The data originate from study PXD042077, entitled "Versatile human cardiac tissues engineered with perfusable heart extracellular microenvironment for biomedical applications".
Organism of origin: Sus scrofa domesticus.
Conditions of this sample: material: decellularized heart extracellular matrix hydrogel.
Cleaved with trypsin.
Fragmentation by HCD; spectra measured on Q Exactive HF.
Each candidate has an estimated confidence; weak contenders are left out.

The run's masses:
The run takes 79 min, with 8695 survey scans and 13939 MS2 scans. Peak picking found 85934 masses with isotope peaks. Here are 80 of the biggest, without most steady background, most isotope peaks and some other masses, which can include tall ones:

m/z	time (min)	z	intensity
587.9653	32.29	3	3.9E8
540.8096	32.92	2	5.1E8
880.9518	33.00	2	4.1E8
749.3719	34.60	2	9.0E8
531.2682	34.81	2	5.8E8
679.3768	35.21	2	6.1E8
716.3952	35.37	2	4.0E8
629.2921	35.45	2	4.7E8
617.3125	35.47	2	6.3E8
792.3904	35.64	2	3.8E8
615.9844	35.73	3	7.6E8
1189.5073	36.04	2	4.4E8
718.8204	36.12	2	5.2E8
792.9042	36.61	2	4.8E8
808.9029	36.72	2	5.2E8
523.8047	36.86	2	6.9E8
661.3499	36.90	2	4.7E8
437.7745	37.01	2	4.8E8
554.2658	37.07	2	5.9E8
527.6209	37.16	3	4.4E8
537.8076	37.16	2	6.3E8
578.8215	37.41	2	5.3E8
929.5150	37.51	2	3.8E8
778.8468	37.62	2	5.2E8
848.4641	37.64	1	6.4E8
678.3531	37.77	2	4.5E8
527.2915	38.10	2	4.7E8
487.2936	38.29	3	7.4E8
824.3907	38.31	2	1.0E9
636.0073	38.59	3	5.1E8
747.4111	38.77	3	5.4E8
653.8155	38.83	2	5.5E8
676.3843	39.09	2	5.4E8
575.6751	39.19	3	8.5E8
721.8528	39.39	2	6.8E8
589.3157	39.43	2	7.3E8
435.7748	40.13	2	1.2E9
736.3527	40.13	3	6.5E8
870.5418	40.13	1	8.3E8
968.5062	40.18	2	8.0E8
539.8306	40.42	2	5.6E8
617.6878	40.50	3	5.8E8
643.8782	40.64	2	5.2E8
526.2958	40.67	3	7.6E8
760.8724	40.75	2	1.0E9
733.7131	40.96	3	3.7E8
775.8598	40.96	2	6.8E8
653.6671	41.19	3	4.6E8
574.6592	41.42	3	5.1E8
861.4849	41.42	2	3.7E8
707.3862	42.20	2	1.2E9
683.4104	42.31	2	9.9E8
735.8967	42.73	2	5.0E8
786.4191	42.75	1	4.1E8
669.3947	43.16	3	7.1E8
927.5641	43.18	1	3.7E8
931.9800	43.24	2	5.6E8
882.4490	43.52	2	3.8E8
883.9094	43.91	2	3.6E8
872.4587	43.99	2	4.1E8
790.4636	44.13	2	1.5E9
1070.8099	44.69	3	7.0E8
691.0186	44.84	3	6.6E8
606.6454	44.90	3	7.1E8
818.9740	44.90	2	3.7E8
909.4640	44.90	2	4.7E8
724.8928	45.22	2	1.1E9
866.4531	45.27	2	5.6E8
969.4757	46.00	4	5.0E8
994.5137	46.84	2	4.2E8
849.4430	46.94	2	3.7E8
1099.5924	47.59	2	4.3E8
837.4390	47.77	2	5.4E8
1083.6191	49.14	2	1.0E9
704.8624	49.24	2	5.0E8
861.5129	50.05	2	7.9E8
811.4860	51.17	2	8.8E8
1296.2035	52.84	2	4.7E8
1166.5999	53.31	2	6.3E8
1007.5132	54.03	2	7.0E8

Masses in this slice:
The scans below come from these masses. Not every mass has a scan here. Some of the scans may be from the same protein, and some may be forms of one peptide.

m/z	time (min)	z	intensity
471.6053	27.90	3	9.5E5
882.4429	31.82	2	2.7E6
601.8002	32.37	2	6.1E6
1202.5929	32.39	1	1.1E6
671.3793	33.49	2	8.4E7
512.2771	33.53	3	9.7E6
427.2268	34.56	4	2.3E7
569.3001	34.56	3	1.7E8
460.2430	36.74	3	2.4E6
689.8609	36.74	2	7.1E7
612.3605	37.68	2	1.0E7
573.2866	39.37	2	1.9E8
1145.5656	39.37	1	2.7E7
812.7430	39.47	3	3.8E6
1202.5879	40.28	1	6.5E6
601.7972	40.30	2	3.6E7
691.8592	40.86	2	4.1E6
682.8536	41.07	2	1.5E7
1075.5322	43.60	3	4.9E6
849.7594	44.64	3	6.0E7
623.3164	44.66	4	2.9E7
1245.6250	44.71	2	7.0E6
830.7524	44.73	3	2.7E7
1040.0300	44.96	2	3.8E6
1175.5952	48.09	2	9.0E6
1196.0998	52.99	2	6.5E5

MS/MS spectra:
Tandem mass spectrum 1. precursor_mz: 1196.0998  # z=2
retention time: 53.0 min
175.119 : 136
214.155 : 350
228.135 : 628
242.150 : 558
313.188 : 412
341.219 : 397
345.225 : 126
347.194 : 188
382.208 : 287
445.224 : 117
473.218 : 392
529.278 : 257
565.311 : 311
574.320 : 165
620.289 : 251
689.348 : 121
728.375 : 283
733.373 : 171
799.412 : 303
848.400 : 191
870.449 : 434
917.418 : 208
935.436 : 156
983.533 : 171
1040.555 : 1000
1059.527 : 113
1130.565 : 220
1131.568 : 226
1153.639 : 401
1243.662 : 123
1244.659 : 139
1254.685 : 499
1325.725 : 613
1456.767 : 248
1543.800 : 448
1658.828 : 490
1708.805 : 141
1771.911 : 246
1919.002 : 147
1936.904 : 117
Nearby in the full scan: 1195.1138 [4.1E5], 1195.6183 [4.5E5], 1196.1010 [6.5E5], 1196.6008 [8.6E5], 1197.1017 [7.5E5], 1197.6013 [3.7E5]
Labelled peaks: 175.119: y1, 214.155: a2, 242.150: b2, 313.188: b3, 345.225: y3, 445.224: a4, 473.218: b4, 565.311: y5, 620.289: b5, 728.375: y6, 733.373: b6, 799.412: y7, 848.400: b7, 870.449: y8, 917.418: b8-18, 935.436: b8, 983.533: y9, 1040.555: y10, 1153.639: y11, 1254.685: y12, 1325.725: y13, 1456.767: y14, 1543.800: y15, 1658.828: y16, 1771.911: y17
Putative peptide: (cam)-LAAC(cam)FLDSMATLGLAAYGYGIR 75%
From: Alpha-1,4 glucan phosphorylase (A0A4X1V5I1), if the peptide is right

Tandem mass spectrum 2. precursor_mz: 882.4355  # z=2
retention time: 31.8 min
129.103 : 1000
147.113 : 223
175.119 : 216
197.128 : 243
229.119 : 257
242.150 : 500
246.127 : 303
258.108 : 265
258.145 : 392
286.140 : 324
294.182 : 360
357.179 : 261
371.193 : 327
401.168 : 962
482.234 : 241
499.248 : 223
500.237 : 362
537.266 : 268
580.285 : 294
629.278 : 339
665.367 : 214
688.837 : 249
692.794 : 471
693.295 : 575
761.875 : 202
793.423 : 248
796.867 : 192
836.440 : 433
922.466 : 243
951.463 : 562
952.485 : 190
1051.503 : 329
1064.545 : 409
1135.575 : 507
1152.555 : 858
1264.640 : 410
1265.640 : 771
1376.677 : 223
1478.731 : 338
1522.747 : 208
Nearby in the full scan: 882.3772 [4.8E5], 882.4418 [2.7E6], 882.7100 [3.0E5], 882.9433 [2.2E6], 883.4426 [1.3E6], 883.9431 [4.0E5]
Labelled peaks: 129.103: a1, 175.119: y1, 229.119: VE internal, 258.145: a2, 286.140: b2, 357.179: LDQ internal, 401.168: b3, 500.237: b4, 580.285: y5, 629.278: b5, 836.440: y7, 951.463: y8, 1064.545: y9, 1135.575: y10, 1264.640: y11, 1478.731: y13
Putative peptide: (cam)-VEDVEALDQKGYNAR 70%
From: a variant or close relative of Alpha-1,4 glucan phosphorylase (A0A4X1V5I1), if the peptide is right

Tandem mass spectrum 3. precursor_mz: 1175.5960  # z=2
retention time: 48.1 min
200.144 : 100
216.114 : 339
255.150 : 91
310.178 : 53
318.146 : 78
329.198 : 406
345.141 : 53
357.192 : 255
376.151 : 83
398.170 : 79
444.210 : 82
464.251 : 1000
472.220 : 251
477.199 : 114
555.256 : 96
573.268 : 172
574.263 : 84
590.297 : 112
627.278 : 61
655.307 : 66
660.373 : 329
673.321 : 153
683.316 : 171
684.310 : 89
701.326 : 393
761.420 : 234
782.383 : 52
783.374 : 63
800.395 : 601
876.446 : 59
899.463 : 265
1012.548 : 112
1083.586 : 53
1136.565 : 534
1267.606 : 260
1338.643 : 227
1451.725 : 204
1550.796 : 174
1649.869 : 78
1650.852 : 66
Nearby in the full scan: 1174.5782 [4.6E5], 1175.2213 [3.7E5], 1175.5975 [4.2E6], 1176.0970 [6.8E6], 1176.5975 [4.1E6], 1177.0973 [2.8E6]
Labelled peaks: 216.114: a1, 310.178: y2, 318.146: PGY internal, 329.198: a2, 345.141: DTQ internal, 357.192: b2, 376.151: PYD internal, 444.210: DTQV internal, 464.251: y4, 472.220: b3, 477.199: PYDT internal, 555.256: b4-18, 573.268: b4, 660.373: y6, 673.321: PYDTPV internal, 683.316: b5-18, 701.326: b5, 761.420: y7, 782.383: b6-18, 783.374: b6-17, 800.395: b6, 876.446: y8, 899.463: b7, 1012.548: b8, 1083.586: b9, 1136.565: y10, 1267.606: y11, 1338.643: y12, 1451.725: y13, 1550.796: y14, 1649.869: y15
Putative peptide: (cam)-WLDTQVVLAMPYDTPVPGYK 75%
From: Alpha-1,4 glucan phosphorylase (A0A4X1V5I1), if the peptide is right

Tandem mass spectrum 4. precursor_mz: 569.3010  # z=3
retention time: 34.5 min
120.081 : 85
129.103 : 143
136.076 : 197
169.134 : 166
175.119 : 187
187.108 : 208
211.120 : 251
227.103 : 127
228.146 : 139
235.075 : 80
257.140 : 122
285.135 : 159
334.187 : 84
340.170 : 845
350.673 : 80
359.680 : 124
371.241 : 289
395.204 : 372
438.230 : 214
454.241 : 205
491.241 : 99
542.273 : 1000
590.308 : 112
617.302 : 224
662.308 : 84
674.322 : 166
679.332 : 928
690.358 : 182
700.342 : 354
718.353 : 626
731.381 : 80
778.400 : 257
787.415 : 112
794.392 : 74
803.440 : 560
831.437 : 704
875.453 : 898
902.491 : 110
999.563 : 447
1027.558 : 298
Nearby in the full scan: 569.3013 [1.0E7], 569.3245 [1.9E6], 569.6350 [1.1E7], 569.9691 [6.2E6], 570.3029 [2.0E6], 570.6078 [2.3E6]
Labelled peaks: 120.081: imm. F, 136.076: imm. Y, 175.119: y1, 211.120: b2-17, 227.103: PE internal, 228.146: b2, 257.140: HF-28 internal, 285.135: HF internal, 334.187: PVH internal, 340.170: y5^2, 350.673: b6-18^2, 359.680: b6^2, 395.204: y3, 438.230: y7^2, 454.241: b4, 542.273: y4, 617.302: b5, 662.308: y5-17, 679.332: y5, 690.358: a6, 700.342: b6-18, 718.353: b6, 778.400: y6, 803.440: a7, 831.437: b7, 875.453: y7, 999.563: a9, 1027.558: b9
Putative peptide: ARPEYTLPVHFYGR 99%
From: Alpha-1,4 glucan phosphorylase (A0A4X1V5I1)

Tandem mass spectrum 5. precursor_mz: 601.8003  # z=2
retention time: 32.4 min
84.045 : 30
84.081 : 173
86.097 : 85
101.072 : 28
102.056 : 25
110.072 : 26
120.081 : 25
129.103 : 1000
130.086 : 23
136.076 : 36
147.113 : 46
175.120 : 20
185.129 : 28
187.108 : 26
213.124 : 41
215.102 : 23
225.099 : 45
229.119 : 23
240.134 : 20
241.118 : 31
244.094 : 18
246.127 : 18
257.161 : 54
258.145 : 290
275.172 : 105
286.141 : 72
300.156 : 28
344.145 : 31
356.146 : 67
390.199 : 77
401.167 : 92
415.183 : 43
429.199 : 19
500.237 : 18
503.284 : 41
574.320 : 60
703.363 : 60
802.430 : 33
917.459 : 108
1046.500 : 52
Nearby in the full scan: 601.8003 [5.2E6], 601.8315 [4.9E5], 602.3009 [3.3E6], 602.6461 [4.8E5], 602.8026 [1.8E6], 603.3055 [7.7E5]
Labelled peaks: 84.045: imm. E-18, 84.081: imm. K-17, 86.097: imm. L/I, 101.072: imm. Q, 102.056: imm. E, 129.103: a1, 130.086: y1-17, 147.113: y1, 185.129: AL internal, 187.108: DV-28 internal, 215.102: DV internal, 229.119: VE internal, 244.094: DQ internal, 257.161: y2-18, 258.145: a2, 275.172: y2, 286.141: b2, 300.156: VEA internal, 344.145: EDV internal, 390.199: y3, 401.167: b3, 415.183: DVEA internal, 429.199: EALD internal, 500.237: b4, 503.284: y4, 574.320: y5, 703.363: y6, 802.430: y7, 917.459: y8, 1046.500: y9
Putative peptide: (cam)-VEDVEALDQK 90%
From: a variant or close relative of Alpha-1,4 glucan phosphorylase (A0A4X1V5I1)

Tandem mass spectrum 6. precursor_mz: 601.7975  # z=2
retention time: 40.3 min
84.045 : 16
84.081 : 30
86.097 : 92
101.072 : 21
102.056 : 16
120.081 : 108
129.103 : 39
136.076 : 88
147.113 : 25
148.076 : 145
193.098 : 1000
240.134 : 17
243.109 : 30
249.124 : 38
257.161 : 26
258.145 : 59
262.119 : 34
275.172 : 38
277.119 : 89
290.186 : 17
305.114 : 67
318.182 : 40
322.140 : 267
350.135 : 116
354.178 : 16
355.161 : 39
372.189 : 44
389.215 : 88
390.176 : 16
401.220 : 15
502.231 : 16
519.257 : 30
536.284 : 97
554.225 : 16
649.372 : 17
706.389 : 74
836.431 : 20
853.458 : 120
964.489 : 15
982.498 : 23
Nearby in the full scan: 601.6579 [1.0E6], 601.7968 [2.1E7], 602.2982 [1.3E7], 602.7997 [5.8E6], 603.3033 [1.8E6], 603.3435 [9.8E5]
Labelled peaks: 84.045: imm. E-18, 84.081: imm. K-17, 86.097: imm. L/I, 101.072: imm. Q, 102.056: imm. E, 120.081: imm. F, 129.103: y1-18, 136.076: imm. Y, 147.113: y1, 193.098: a1, 243.109: NQ internal, 249.124: EF-28 internal, 257.161: y2-18, 258.145: y2-17, 262.119: FN internal, 275.172: y2, 277.119: EF internal, 318.182: FGI internal, 322.140: a2, 350.135: b2, 372.189: y3-17, 389.215: y3, 390.176: FNQ internal, 519.257: y4-17, 536.284: y4, 554.225: b4, 649.372: y5, 706.389: y6, 836.431: y7-17, 853.458: y7, 964.489: y8-18, 982.498: y8
Putative peptide: (cam)-YEFGIFNQK 85%
From: Alpha-1,4 glucan phosphorylase (A0A4X1V5I1)

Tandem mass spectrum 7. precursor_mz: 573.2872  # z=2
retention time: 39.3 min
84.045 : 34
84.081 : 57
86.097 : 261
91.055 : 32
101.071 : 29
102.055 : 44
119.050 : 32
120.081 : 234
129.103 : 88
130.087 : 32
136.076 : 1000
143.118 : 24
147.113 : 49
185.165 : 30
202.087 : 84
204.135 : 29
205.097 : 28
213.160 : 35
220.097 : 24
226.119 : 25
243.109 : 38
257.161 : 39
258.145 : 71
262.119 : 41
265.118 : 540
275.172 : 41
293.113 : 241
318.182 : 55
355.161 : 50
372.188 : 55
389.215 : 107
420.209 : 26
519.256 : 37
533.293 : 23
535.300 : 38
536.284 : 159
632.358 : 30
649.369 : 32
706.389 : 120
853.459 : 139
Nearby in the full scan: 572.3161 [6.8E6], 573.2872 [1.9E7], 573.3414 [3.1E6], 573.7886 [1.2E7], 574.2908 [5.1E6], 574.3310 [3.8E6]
Relative to scan 6, the neutral mass is about 57.02 Da lighter. Recurring here: that scan's y1, y2, y3, y4, y5, y6 and y7. Moved by the same mass: that scan's b2 to 293.113.
Labelled peaks: 84.045: imm. E-18, 84.081: imm. K-17, 86.097: imm. L/I, 101.071: imm. Q, 102.055: imm. E, 120.081: imm. F, 129.103: y1-18, 130.087: y1-17, 136.076: imm. Y, 147.113: y1, 205.097: FG internal, 243.109: NQ internal, 257.161: y2-18, 258.145: y2-17, 262.119: FN internal, 265.118: a2, 275.172: y2, 293.113: b2, 318.182: FGI internal, 372.188: y3-17, 389.215: y3, 519.256: y4-17, 536.284: y4, 649.369: y5, 706.389: y6, 853.459: y7
Putative peptide: YEFGIFNQK 99%
From: Alpha-1,4 glucan phosphorylase (A0A4X1V5I1)

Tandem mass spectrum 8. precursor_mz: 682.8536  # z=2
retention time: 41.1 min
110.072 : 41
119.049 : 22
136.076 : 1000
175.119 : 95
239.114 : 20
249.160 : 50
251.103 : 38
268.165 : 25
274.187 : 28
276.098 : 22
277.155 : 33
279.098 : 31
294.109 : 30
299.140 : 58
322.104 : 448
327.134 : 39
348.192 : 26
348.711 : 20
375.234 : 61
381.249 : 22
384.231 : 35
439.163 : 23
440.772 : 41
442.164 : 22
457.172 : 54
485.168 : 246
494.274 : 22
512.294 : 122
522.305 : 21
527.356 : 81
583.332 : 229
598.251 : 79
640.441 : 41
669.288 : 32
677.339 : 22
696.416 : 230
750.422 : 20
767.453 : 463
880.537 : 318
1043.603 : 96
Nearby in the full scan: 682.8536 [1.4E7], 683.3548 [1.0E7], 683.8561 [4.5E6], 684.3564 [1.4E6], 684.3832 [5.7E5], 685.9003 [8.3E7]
Labelled peaks: 110.072: imm. H, 136.076: imm. Y, 175.119: y1, 239.114: HT internal, 249.160: YL-28 internal, 274.187: y2, 277.155: YL internal, 294.109: a2, 299.140: YY-28 internal, 322.104: b2, 327.134: YY internal, 348.192: YLA internal, 348.711: y6^2, 375.234: y3, 384.231: y7^2, 440.772: y8^2, 457.172: a3, 485.168: b3, 512.294: y4, 522.305: y9^2, 583.332: y5, 598.251: b4, 669.288: b5, 696.416: y6, 750.422: y7-17, 767.453: y7, 880.537: y8, 1043.603: y9
Putative peptide: (carb)-DYYLALAHTVR 80%
From: Alpha-1,4 glucan phosphorylase (A0A4X1V5I1), if the peptide is right

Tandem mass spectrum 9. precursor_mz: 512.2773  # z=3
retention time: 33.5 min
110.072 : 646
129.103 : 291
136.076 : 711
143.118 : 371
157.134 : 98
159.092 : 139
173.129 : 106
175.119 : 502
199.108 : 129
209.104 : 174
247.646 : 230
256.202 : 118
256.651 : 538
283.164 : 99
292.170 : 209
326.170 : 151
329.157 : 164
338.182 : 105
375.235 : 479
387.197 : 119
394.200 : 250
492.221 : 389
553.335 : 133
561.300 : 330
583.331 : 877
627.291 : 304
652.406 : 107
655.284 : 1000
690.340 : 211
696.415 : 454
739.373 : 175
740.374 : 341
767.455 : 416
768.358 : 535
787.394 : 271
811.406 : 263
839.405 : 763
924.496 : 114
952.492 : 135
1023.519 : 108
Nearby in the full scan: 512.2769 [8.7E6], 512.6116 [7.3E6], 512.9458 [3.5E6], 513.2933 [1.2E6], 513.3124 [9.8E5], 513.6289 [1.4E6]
Labelled peaks: 110.072: imm. H, 136.076: imm. Y, 175.119: y1, 209.104: AH internal, 247.646: y4-18^2, 256.651: y4^2, 283.164: y5-18^2, 292.170: y5^2, 329.157: b2, 338.182: HTV internal, 375.235: y3, 492.221: b3, 583.331: y5, 627.291: a4, 655.284: b4, 696.415: y6, 767.455: y7, 811.406: a6, 839.405: b6, 924.496: a7, 952.492: b7, 1023.519: b8
Putative peptide: (cam)-RDYYLALAHTVR 70% / RD(cam)YYLALAHTVR 5%
From: Alpha-1,4 glucan phosphorylase (A0A4X1V5I1), if the peptide is right

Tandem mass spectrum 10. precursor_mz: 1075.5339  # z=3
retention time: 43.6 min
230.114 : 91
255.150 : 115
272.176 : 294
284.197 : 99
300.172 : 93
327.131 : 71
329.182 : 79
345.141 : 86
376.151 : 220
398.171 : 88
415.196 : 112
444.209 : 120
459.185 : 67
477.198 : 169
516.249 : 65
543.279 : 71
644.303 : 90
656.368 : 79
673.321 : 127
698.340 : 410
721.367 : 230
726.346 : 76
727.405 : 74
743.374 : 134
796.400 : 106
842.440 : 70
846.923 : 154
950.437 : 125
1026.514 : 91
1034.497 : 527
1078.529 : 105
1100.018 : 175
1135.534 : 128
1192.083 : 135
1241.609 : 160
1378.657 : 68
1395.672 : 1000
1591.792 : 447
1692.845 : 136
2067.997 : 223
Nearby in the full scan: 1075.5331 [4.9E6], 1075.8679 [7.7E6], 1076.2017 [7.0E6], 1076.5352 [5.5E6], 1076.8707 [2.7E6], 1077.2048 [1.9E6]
Labelled peaks: 230.114: TQ internal, 272.176: a2, 284.197: VLA internal, 300.172: b2, 327.131: DTQ-18 internal, 329.182: TQV internal, 345.141: DTQ internal, 376.151: PYD internal, 415.196: b3, 444.209: DTQV internal, 477.198: PYDT internal, 516.249: b4, 644.303: b5, 673.321: PYDTPV internal, 698.340: y12^2, 721.367: y6, 726.346: b6-17, 743.374: b6, 796.400: y14^2, 842.440: b7, 846.923: y15^2, 950.437: y8, 1034.497: y18^2, 1078.529: y9, 1100.018: y19^2, 1135.534: y20^2, 1192.083: y21^2, 1378.657: y12-17, 1395.672: y12, 1591.792: y14, 1692.845: y15, 2067.997: y18
Putative peptide: WLDTQVVLAMPYDTPVPGYKNDTVNTMR 99%
From: Alpha-1,4 glucan phosphorylase (A0A4X1V5I1)

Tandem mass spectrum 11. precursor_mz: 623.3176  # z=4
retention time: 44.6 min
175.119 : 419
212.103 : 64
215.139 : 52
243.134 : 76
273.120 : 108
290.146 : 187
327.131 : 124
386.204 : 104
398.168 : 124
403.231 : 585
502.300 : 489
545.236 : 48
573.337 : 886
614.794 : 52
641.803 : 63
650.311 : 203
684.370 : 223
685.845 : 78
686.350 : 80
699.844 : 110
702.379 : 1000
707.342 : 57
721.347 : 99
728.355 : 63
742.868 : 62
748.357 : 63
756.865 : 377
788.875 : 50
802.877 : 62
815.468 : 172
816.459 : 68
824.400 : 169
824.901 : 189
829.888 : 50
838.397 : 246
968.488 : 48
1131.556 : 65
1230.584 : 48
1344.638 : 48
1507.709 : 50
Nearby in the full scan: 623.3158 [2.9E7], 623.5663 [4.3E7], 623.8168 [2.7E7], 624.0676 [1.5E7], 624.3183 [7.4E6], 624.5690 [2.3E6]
Labelled peaks: 175.119: y1, 212.103: PN internal, 215.139: IE-28 internal, 243.134: IE internal, 273.120: y2-17, 290.146: y2, 327.131: PND internal, 386.204: y3-17, 398.168: b4, 403.231: y3, 502.300: y4, 545.236: b5, 573.337: y5, 641.803: b11-17^2, 650.311: b11^2, 684.370: y6-18, 699.844: b12^2, 702.379: y6, 728.355: b13^2, 748.357: b14-17^2, 756.865: b14^2, 815.468: y7, 829.888: b15-17^2, 838.397: b15^2
Putative peptide: APNDFKLHDFNVGGYIEAVLDR 99%
From: Alpha-1,4 glucan phosphorylase (A0A4X1V5I1)

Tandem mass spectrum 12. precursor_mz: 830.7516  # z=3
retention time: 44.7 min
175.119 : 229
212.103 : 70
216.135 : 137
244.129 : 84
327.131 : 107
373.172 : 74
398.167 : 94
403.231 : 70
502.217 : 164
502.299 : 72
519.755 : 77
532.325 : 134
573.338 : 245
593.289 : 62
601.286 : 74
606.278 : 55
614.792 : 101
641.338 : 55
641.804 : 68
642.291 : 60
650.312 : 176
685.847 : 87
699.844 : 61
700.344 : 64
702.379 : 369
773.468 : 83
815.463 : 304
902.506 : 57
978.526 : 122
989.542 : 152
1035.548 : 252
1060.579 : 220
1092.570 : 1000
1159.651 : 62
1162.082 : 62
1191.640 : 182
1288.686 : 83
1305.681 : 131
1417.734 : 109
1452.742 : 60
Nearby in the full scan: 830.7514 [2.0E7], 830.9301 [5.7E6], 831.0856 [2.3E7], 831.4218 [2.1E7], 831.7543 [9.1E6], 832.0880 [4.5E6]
Same neutral mass as scan 11, at another charge and at about the same time. Recurring here: that scan's b11^2, b12^2, y1, y3, y4, y5, y6 and y7.
Labelled peaks: 175.119: y1, 212.103: PN internal, 327.131: PND internal, 398.167: b4, 403.231: y3, 502.299: y4, 519.755: b9^2, 573.338: y5, 593.289: b10^2, 641.804: b11-17^2, 650.312: b11^2, 699.844: b12^2, 700.344: b12^2+i, 702.379: y6, 815.463: y7, 978.526: y8, 1035.548: y9, 1092.570: y10, 1191.640: y11, 1305.681: y12, 1452.742: y13
Putative peptide: APNDFKLHDFNVGGYIEAVLDR 99%
From: Alpha-1,4 glucan phosphorylase (A0A4X1V5I1)

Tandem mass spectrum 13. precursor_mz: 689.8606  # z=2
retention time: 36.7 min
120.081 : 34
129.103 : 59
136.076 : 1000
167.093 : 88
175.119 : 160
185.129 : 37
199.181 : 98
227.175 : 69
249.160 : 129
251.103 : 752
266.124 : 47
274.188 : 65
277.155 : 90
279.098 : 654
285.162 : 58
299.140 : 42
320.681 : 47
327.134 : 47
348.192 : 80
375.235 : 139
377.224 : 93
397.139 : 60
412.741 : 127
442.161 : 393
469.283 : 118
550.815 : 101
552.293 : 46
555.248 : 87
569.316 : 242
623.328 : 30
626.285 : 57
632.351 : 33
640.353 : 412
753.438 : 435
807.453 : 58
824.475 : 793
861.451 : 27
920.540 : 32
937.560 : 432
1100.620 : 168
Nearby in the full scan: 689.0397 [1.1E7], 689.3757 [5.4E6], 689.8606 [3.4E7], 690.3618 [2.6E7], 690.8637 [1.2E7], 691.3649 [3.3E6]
Labelled peaks: 136.076: imm. Y, 175.119: y1, 185.129: LA internal, 249.160: YL-28 internal, 251.103: a2, 266.124: AH(cam) internal, 274.188: y2, 277.155: YL internal, 279.098: b2, 299.140: YY-28 internal, 320.681: y5^2, 327.134: YY internal, 348.192: YLA internal, 375.235: y3, 377.224: y6^2, 412.741: y7^2, 442.161: b3, 469.283: y8^2, 550.815: y9^2, 552.293: y4-17, 555.248: b4, 569.316: y4, 623.328: y5-17, 626.285: b5, 632.351: y10^2, 640.353: y5, 753.438: y6, 807.453: y7-17, 824.475: y7, 920.540: y8-17, 937.560: y8, 1100.620: y9
Putative peptide: DYYLALAH(cam)TVR 90%
From: Alpha-1,4 glucan phosphorylase (A0A4X1V5I1)

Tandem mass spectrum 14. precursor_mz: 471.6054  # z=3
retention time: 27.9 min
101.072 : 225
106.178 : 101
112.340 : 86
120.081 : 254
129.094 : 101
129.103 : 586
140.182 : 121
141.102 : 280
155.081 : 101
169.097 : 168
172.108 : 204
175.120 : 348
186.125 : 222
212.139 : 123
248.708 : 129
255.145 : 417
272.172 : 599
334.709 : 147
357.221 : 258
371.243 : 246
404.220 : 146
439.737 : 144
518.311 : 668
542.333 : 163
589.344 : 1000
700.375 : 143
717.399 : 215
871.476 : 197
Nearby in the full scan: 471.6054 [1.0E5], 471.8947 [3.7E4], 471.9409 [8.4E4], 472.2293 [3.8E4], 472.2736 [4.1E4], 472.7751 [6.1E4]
Labelled peaks: 101.072: imm. Q, 120.081: imm. F, 141.102: b3-18^2, 155.081: PG internal, 175.120: y1, 186.125: y3^2, 255.145: y2-17, 272.172: y2, 371.243: y3, 404.220: b8-17^2, 439.737: b9-17^2, 518.311: y4, 542.333: b5, 589.344: y5, 700.375: y6-17, 717.399: y6, 871.476: y8
Putative peptide: GIKKDPGQAFVPR 99%
From: a variant or close relative of Alpha-1,4 glucan phosphorylase (A0A4X1V5I1)

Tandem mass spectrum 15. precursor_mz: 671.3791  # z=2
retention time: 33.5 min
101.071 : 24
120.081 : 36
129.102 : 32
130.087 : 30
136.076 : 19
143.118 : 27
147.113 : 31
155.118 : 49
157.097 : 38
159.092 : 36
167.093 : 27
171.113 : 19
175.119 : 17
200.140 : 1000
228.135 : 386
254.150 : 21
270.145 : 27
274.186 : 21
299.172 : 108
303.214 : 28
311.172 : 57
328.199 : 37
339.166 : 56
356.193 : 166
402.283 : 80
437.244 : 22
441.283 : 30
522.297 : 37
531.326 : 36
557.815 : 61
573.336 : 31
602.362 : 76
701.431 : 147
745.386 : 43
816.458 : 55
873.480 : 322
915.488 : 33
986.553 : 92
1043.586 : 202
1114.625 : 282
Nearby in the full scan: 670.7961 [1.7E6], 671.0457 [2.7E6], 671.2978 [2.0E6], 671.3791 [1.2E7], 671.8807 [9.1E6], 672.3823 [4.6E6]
Labelled peaks: 129.102: y1-18, 130.087: y1-17, 143.118: GL-28 internal, 147.113: y1, 171.113: GL internal, 200.140: a2, 228.135: b2, 299.172: b3, 303.214: y2, 328.199: a4, 356.193: b4, 402.283: y3, 437.244: y8^2, 522.297: y10^2, 531.326: y4, 557.815: y11^2, 602.362: y5, 701.431: y6, 816.458: y7, 873.480: y8, 1043.586: y10, 1114.625: y11
Putative peptide: (cam)-GLAGLGDVAEVRK 65%
From: Alpha-1,4 glucan phosphorylase (A0A4X1V5I1), if the peptide is right

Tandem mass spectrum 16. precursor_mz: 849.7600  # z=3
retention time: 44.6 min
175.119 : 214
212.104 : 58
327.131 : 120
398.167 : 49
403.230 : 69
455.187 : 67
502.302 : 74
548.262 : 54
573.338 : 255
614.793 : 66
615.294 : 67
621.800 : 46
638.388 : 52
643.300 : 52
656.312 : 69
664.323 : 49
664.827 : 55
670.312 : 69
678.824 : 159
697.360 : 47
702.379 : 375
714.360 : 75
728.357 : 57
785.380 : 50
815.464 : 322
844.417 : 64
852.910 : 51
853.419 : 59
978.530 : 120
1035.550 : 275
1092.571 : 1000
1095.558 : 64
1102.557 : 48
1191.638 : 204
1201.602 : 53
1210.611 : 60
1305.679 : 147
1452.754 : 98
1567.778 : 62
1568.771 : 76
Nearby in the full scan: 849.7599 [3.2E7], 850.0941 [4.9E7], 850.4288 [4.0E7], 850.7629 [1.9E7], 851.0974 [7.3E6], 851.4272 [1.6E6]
Against scan 11, this peptide measures about 57.02 Da heavier. The peaks in common include that scan's y1, y3, y4, y5, y6 and y7. Moved by the same mass, divided by the ion's charge: scan 11's b4 to 455.187, b11^2 to 678.824, b12^2 to 728.357, b14^2 to 785.380.
Labelled peaks: 175.119: y1, 212.104: PN internal, 327.131: PND internal, 403.230: y3, 455.187: b4, 502.302: y4, 548.262: b9^2, 573.338: y5, 621.800: b10^2, 670.312: b11-17^2, 678.824: b11^2, 702.379: y6, 728.357: b12^2, 785.380: b14^2, 815.464: y7, 844.417: y15-17^2, 978.530: y8, 1035.550: y9, 1092.571: y10, 1095.558: y19-18^2, 1191.638: y11, 1201.602: y21-17^2, 1305.679: y12, 1452.754: y13, 1567.778: y14, 1568.771: y14+i
Putative peptide: (cam)-APNDFKLHDFNVGGYIEAVLDR 65%
From: Alpha-1,4 glucan phosphorylase (A0A4X1V5I1), if the peptide is right

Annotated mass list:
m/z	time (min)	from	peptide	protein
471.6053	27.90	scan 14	GIKKDPGQAFVPR	a variant or close relative of Alpha-1,4 glucan phosphorylase (A0A4X1V5I1)
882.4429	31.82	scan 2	(cam)-VEDVEALDQKGYNAR (uncertain)	a variant or close relative of Alpha-1,4 glucan phosphorylase (A0A4X1V5I1), if the peptide is right
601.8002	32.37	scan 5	(cam)-VEDVEALDQK	a variant or close relative of Alpha-1,4 glucan phosphorylase (A0A4X1V5I1)
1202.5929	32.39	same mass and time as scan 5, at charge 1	(cam)-VEDVEALDQK	a variant or close relative of Alpha-1,4 glucan phosphorylase (A0A4X1V5I1)
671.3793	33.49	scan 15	(cam)-GLAGLGDVAEVRK (uncertain)	Alpha-1,4 glucan phosphorylase (A0A4X1V5I1), if the peptide is right
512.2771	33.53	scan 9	(cam)-RDYYLALAHTVR (uncertain)	Alpha-1,4 glucan phosphorylase (A0A4X1V5I1), if the peptide is right
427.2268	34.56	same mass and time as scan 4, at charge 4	ARPEYTLPVHFYGR	Alpha-1,4 glucan phosphorylase (A0A4X1V5I1)
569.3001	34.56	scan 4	ARPEYTLPVHFYGR	Alpha-1,4 glucan phosphorylase (A0A4X1V5I1)
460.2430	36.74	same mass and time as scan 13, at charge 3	DYYLALAH(cam)TVR	Alpha-1,4 glucan phosphorylase (A0A4X1V5I1)
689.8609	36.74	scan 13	DYYLALAH(cam)TVR	Alpha-1,4 glucan phosphorylase (A0A4X1V5I1)
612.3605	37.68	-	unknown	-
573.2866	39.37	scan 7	YEFGIFNQK	Alpha-1,4 glucan phosphorylase (A0A4X1V5I1)
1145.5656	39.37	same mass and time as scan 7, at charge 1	YEFGIFNQK	Alpha-1,4 glucan phosphorylase (A0A4X1V5I1)
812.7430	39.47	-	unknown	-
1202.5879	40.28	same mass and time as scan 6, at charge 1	(cam)-YEFGIFNQK	Alpha-1,4 glucan phosphorylase (A0A4X1V5I1)
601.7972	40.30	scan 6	(cam)-YEFGIFNQK	Alpha-1,4 glucan phosphorylase (A0A4X1V5I1)
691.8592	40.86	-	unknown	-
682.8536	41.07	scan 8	(carb)-DYYLALAHTVR (uncertain)	Alpha-1,4 glucan phosphorylase (A0A4X1V5I1), if the peptide is right
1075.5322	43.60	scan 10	WLDTQVVLAMPYDTPVPGYKNDTVNTMR	Alpha-1,4 glucan phosphorylase (A0A4X1V5I1)
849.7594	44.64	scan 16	(cam)-APNDFKLHDFNVGGYIEAVLDR (uncertain)	Alpha-1,4 glucan phosphorylase (A0A4X1V5I1), if the peptide is right
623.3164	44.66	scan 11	APNDFKLHDFNVGGYIEAVLDR	Alpha-1,4 glucan phosphorylase (A0A4X1V5I1)
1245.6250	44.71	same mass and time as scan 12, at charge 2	APNDFKLHDFNVGGYIEAVLDR	Alpha-1,4 glucan phosphorylase (A0A4X1V5I1)
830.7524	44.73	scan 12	APNDFKLHDFNVGGYIEAVLDR	Alpha-1,4 glucan phosphorylase (A0A4X1V5I1)
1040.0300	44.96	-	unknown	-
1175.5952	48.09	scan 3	(cam)-WLDTQVVLAMPYDTPVPGYK (uncertain)	Alpha-1,4 glucan phosphorylase (A0A4X1V5I1), if the peptide is right
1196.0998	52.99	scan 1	(cam)-LAAC(cam)FLDSMATLGLAAYGYGIR (uncertain)	Alpha-1,4 glucan phosphorylase (A0A4X1V5I1), if the peptide is right

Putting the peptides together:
- Scans 4, 5, 6, 7, 10, 11, 12, 13 and 14: 7 peptides of Alpha-1,4 glucan phosphorylase (A0A4X1V5I1) or of its close relatives. Scans 1, 2, 3, 8, 9, 15 and 16 may belong here too.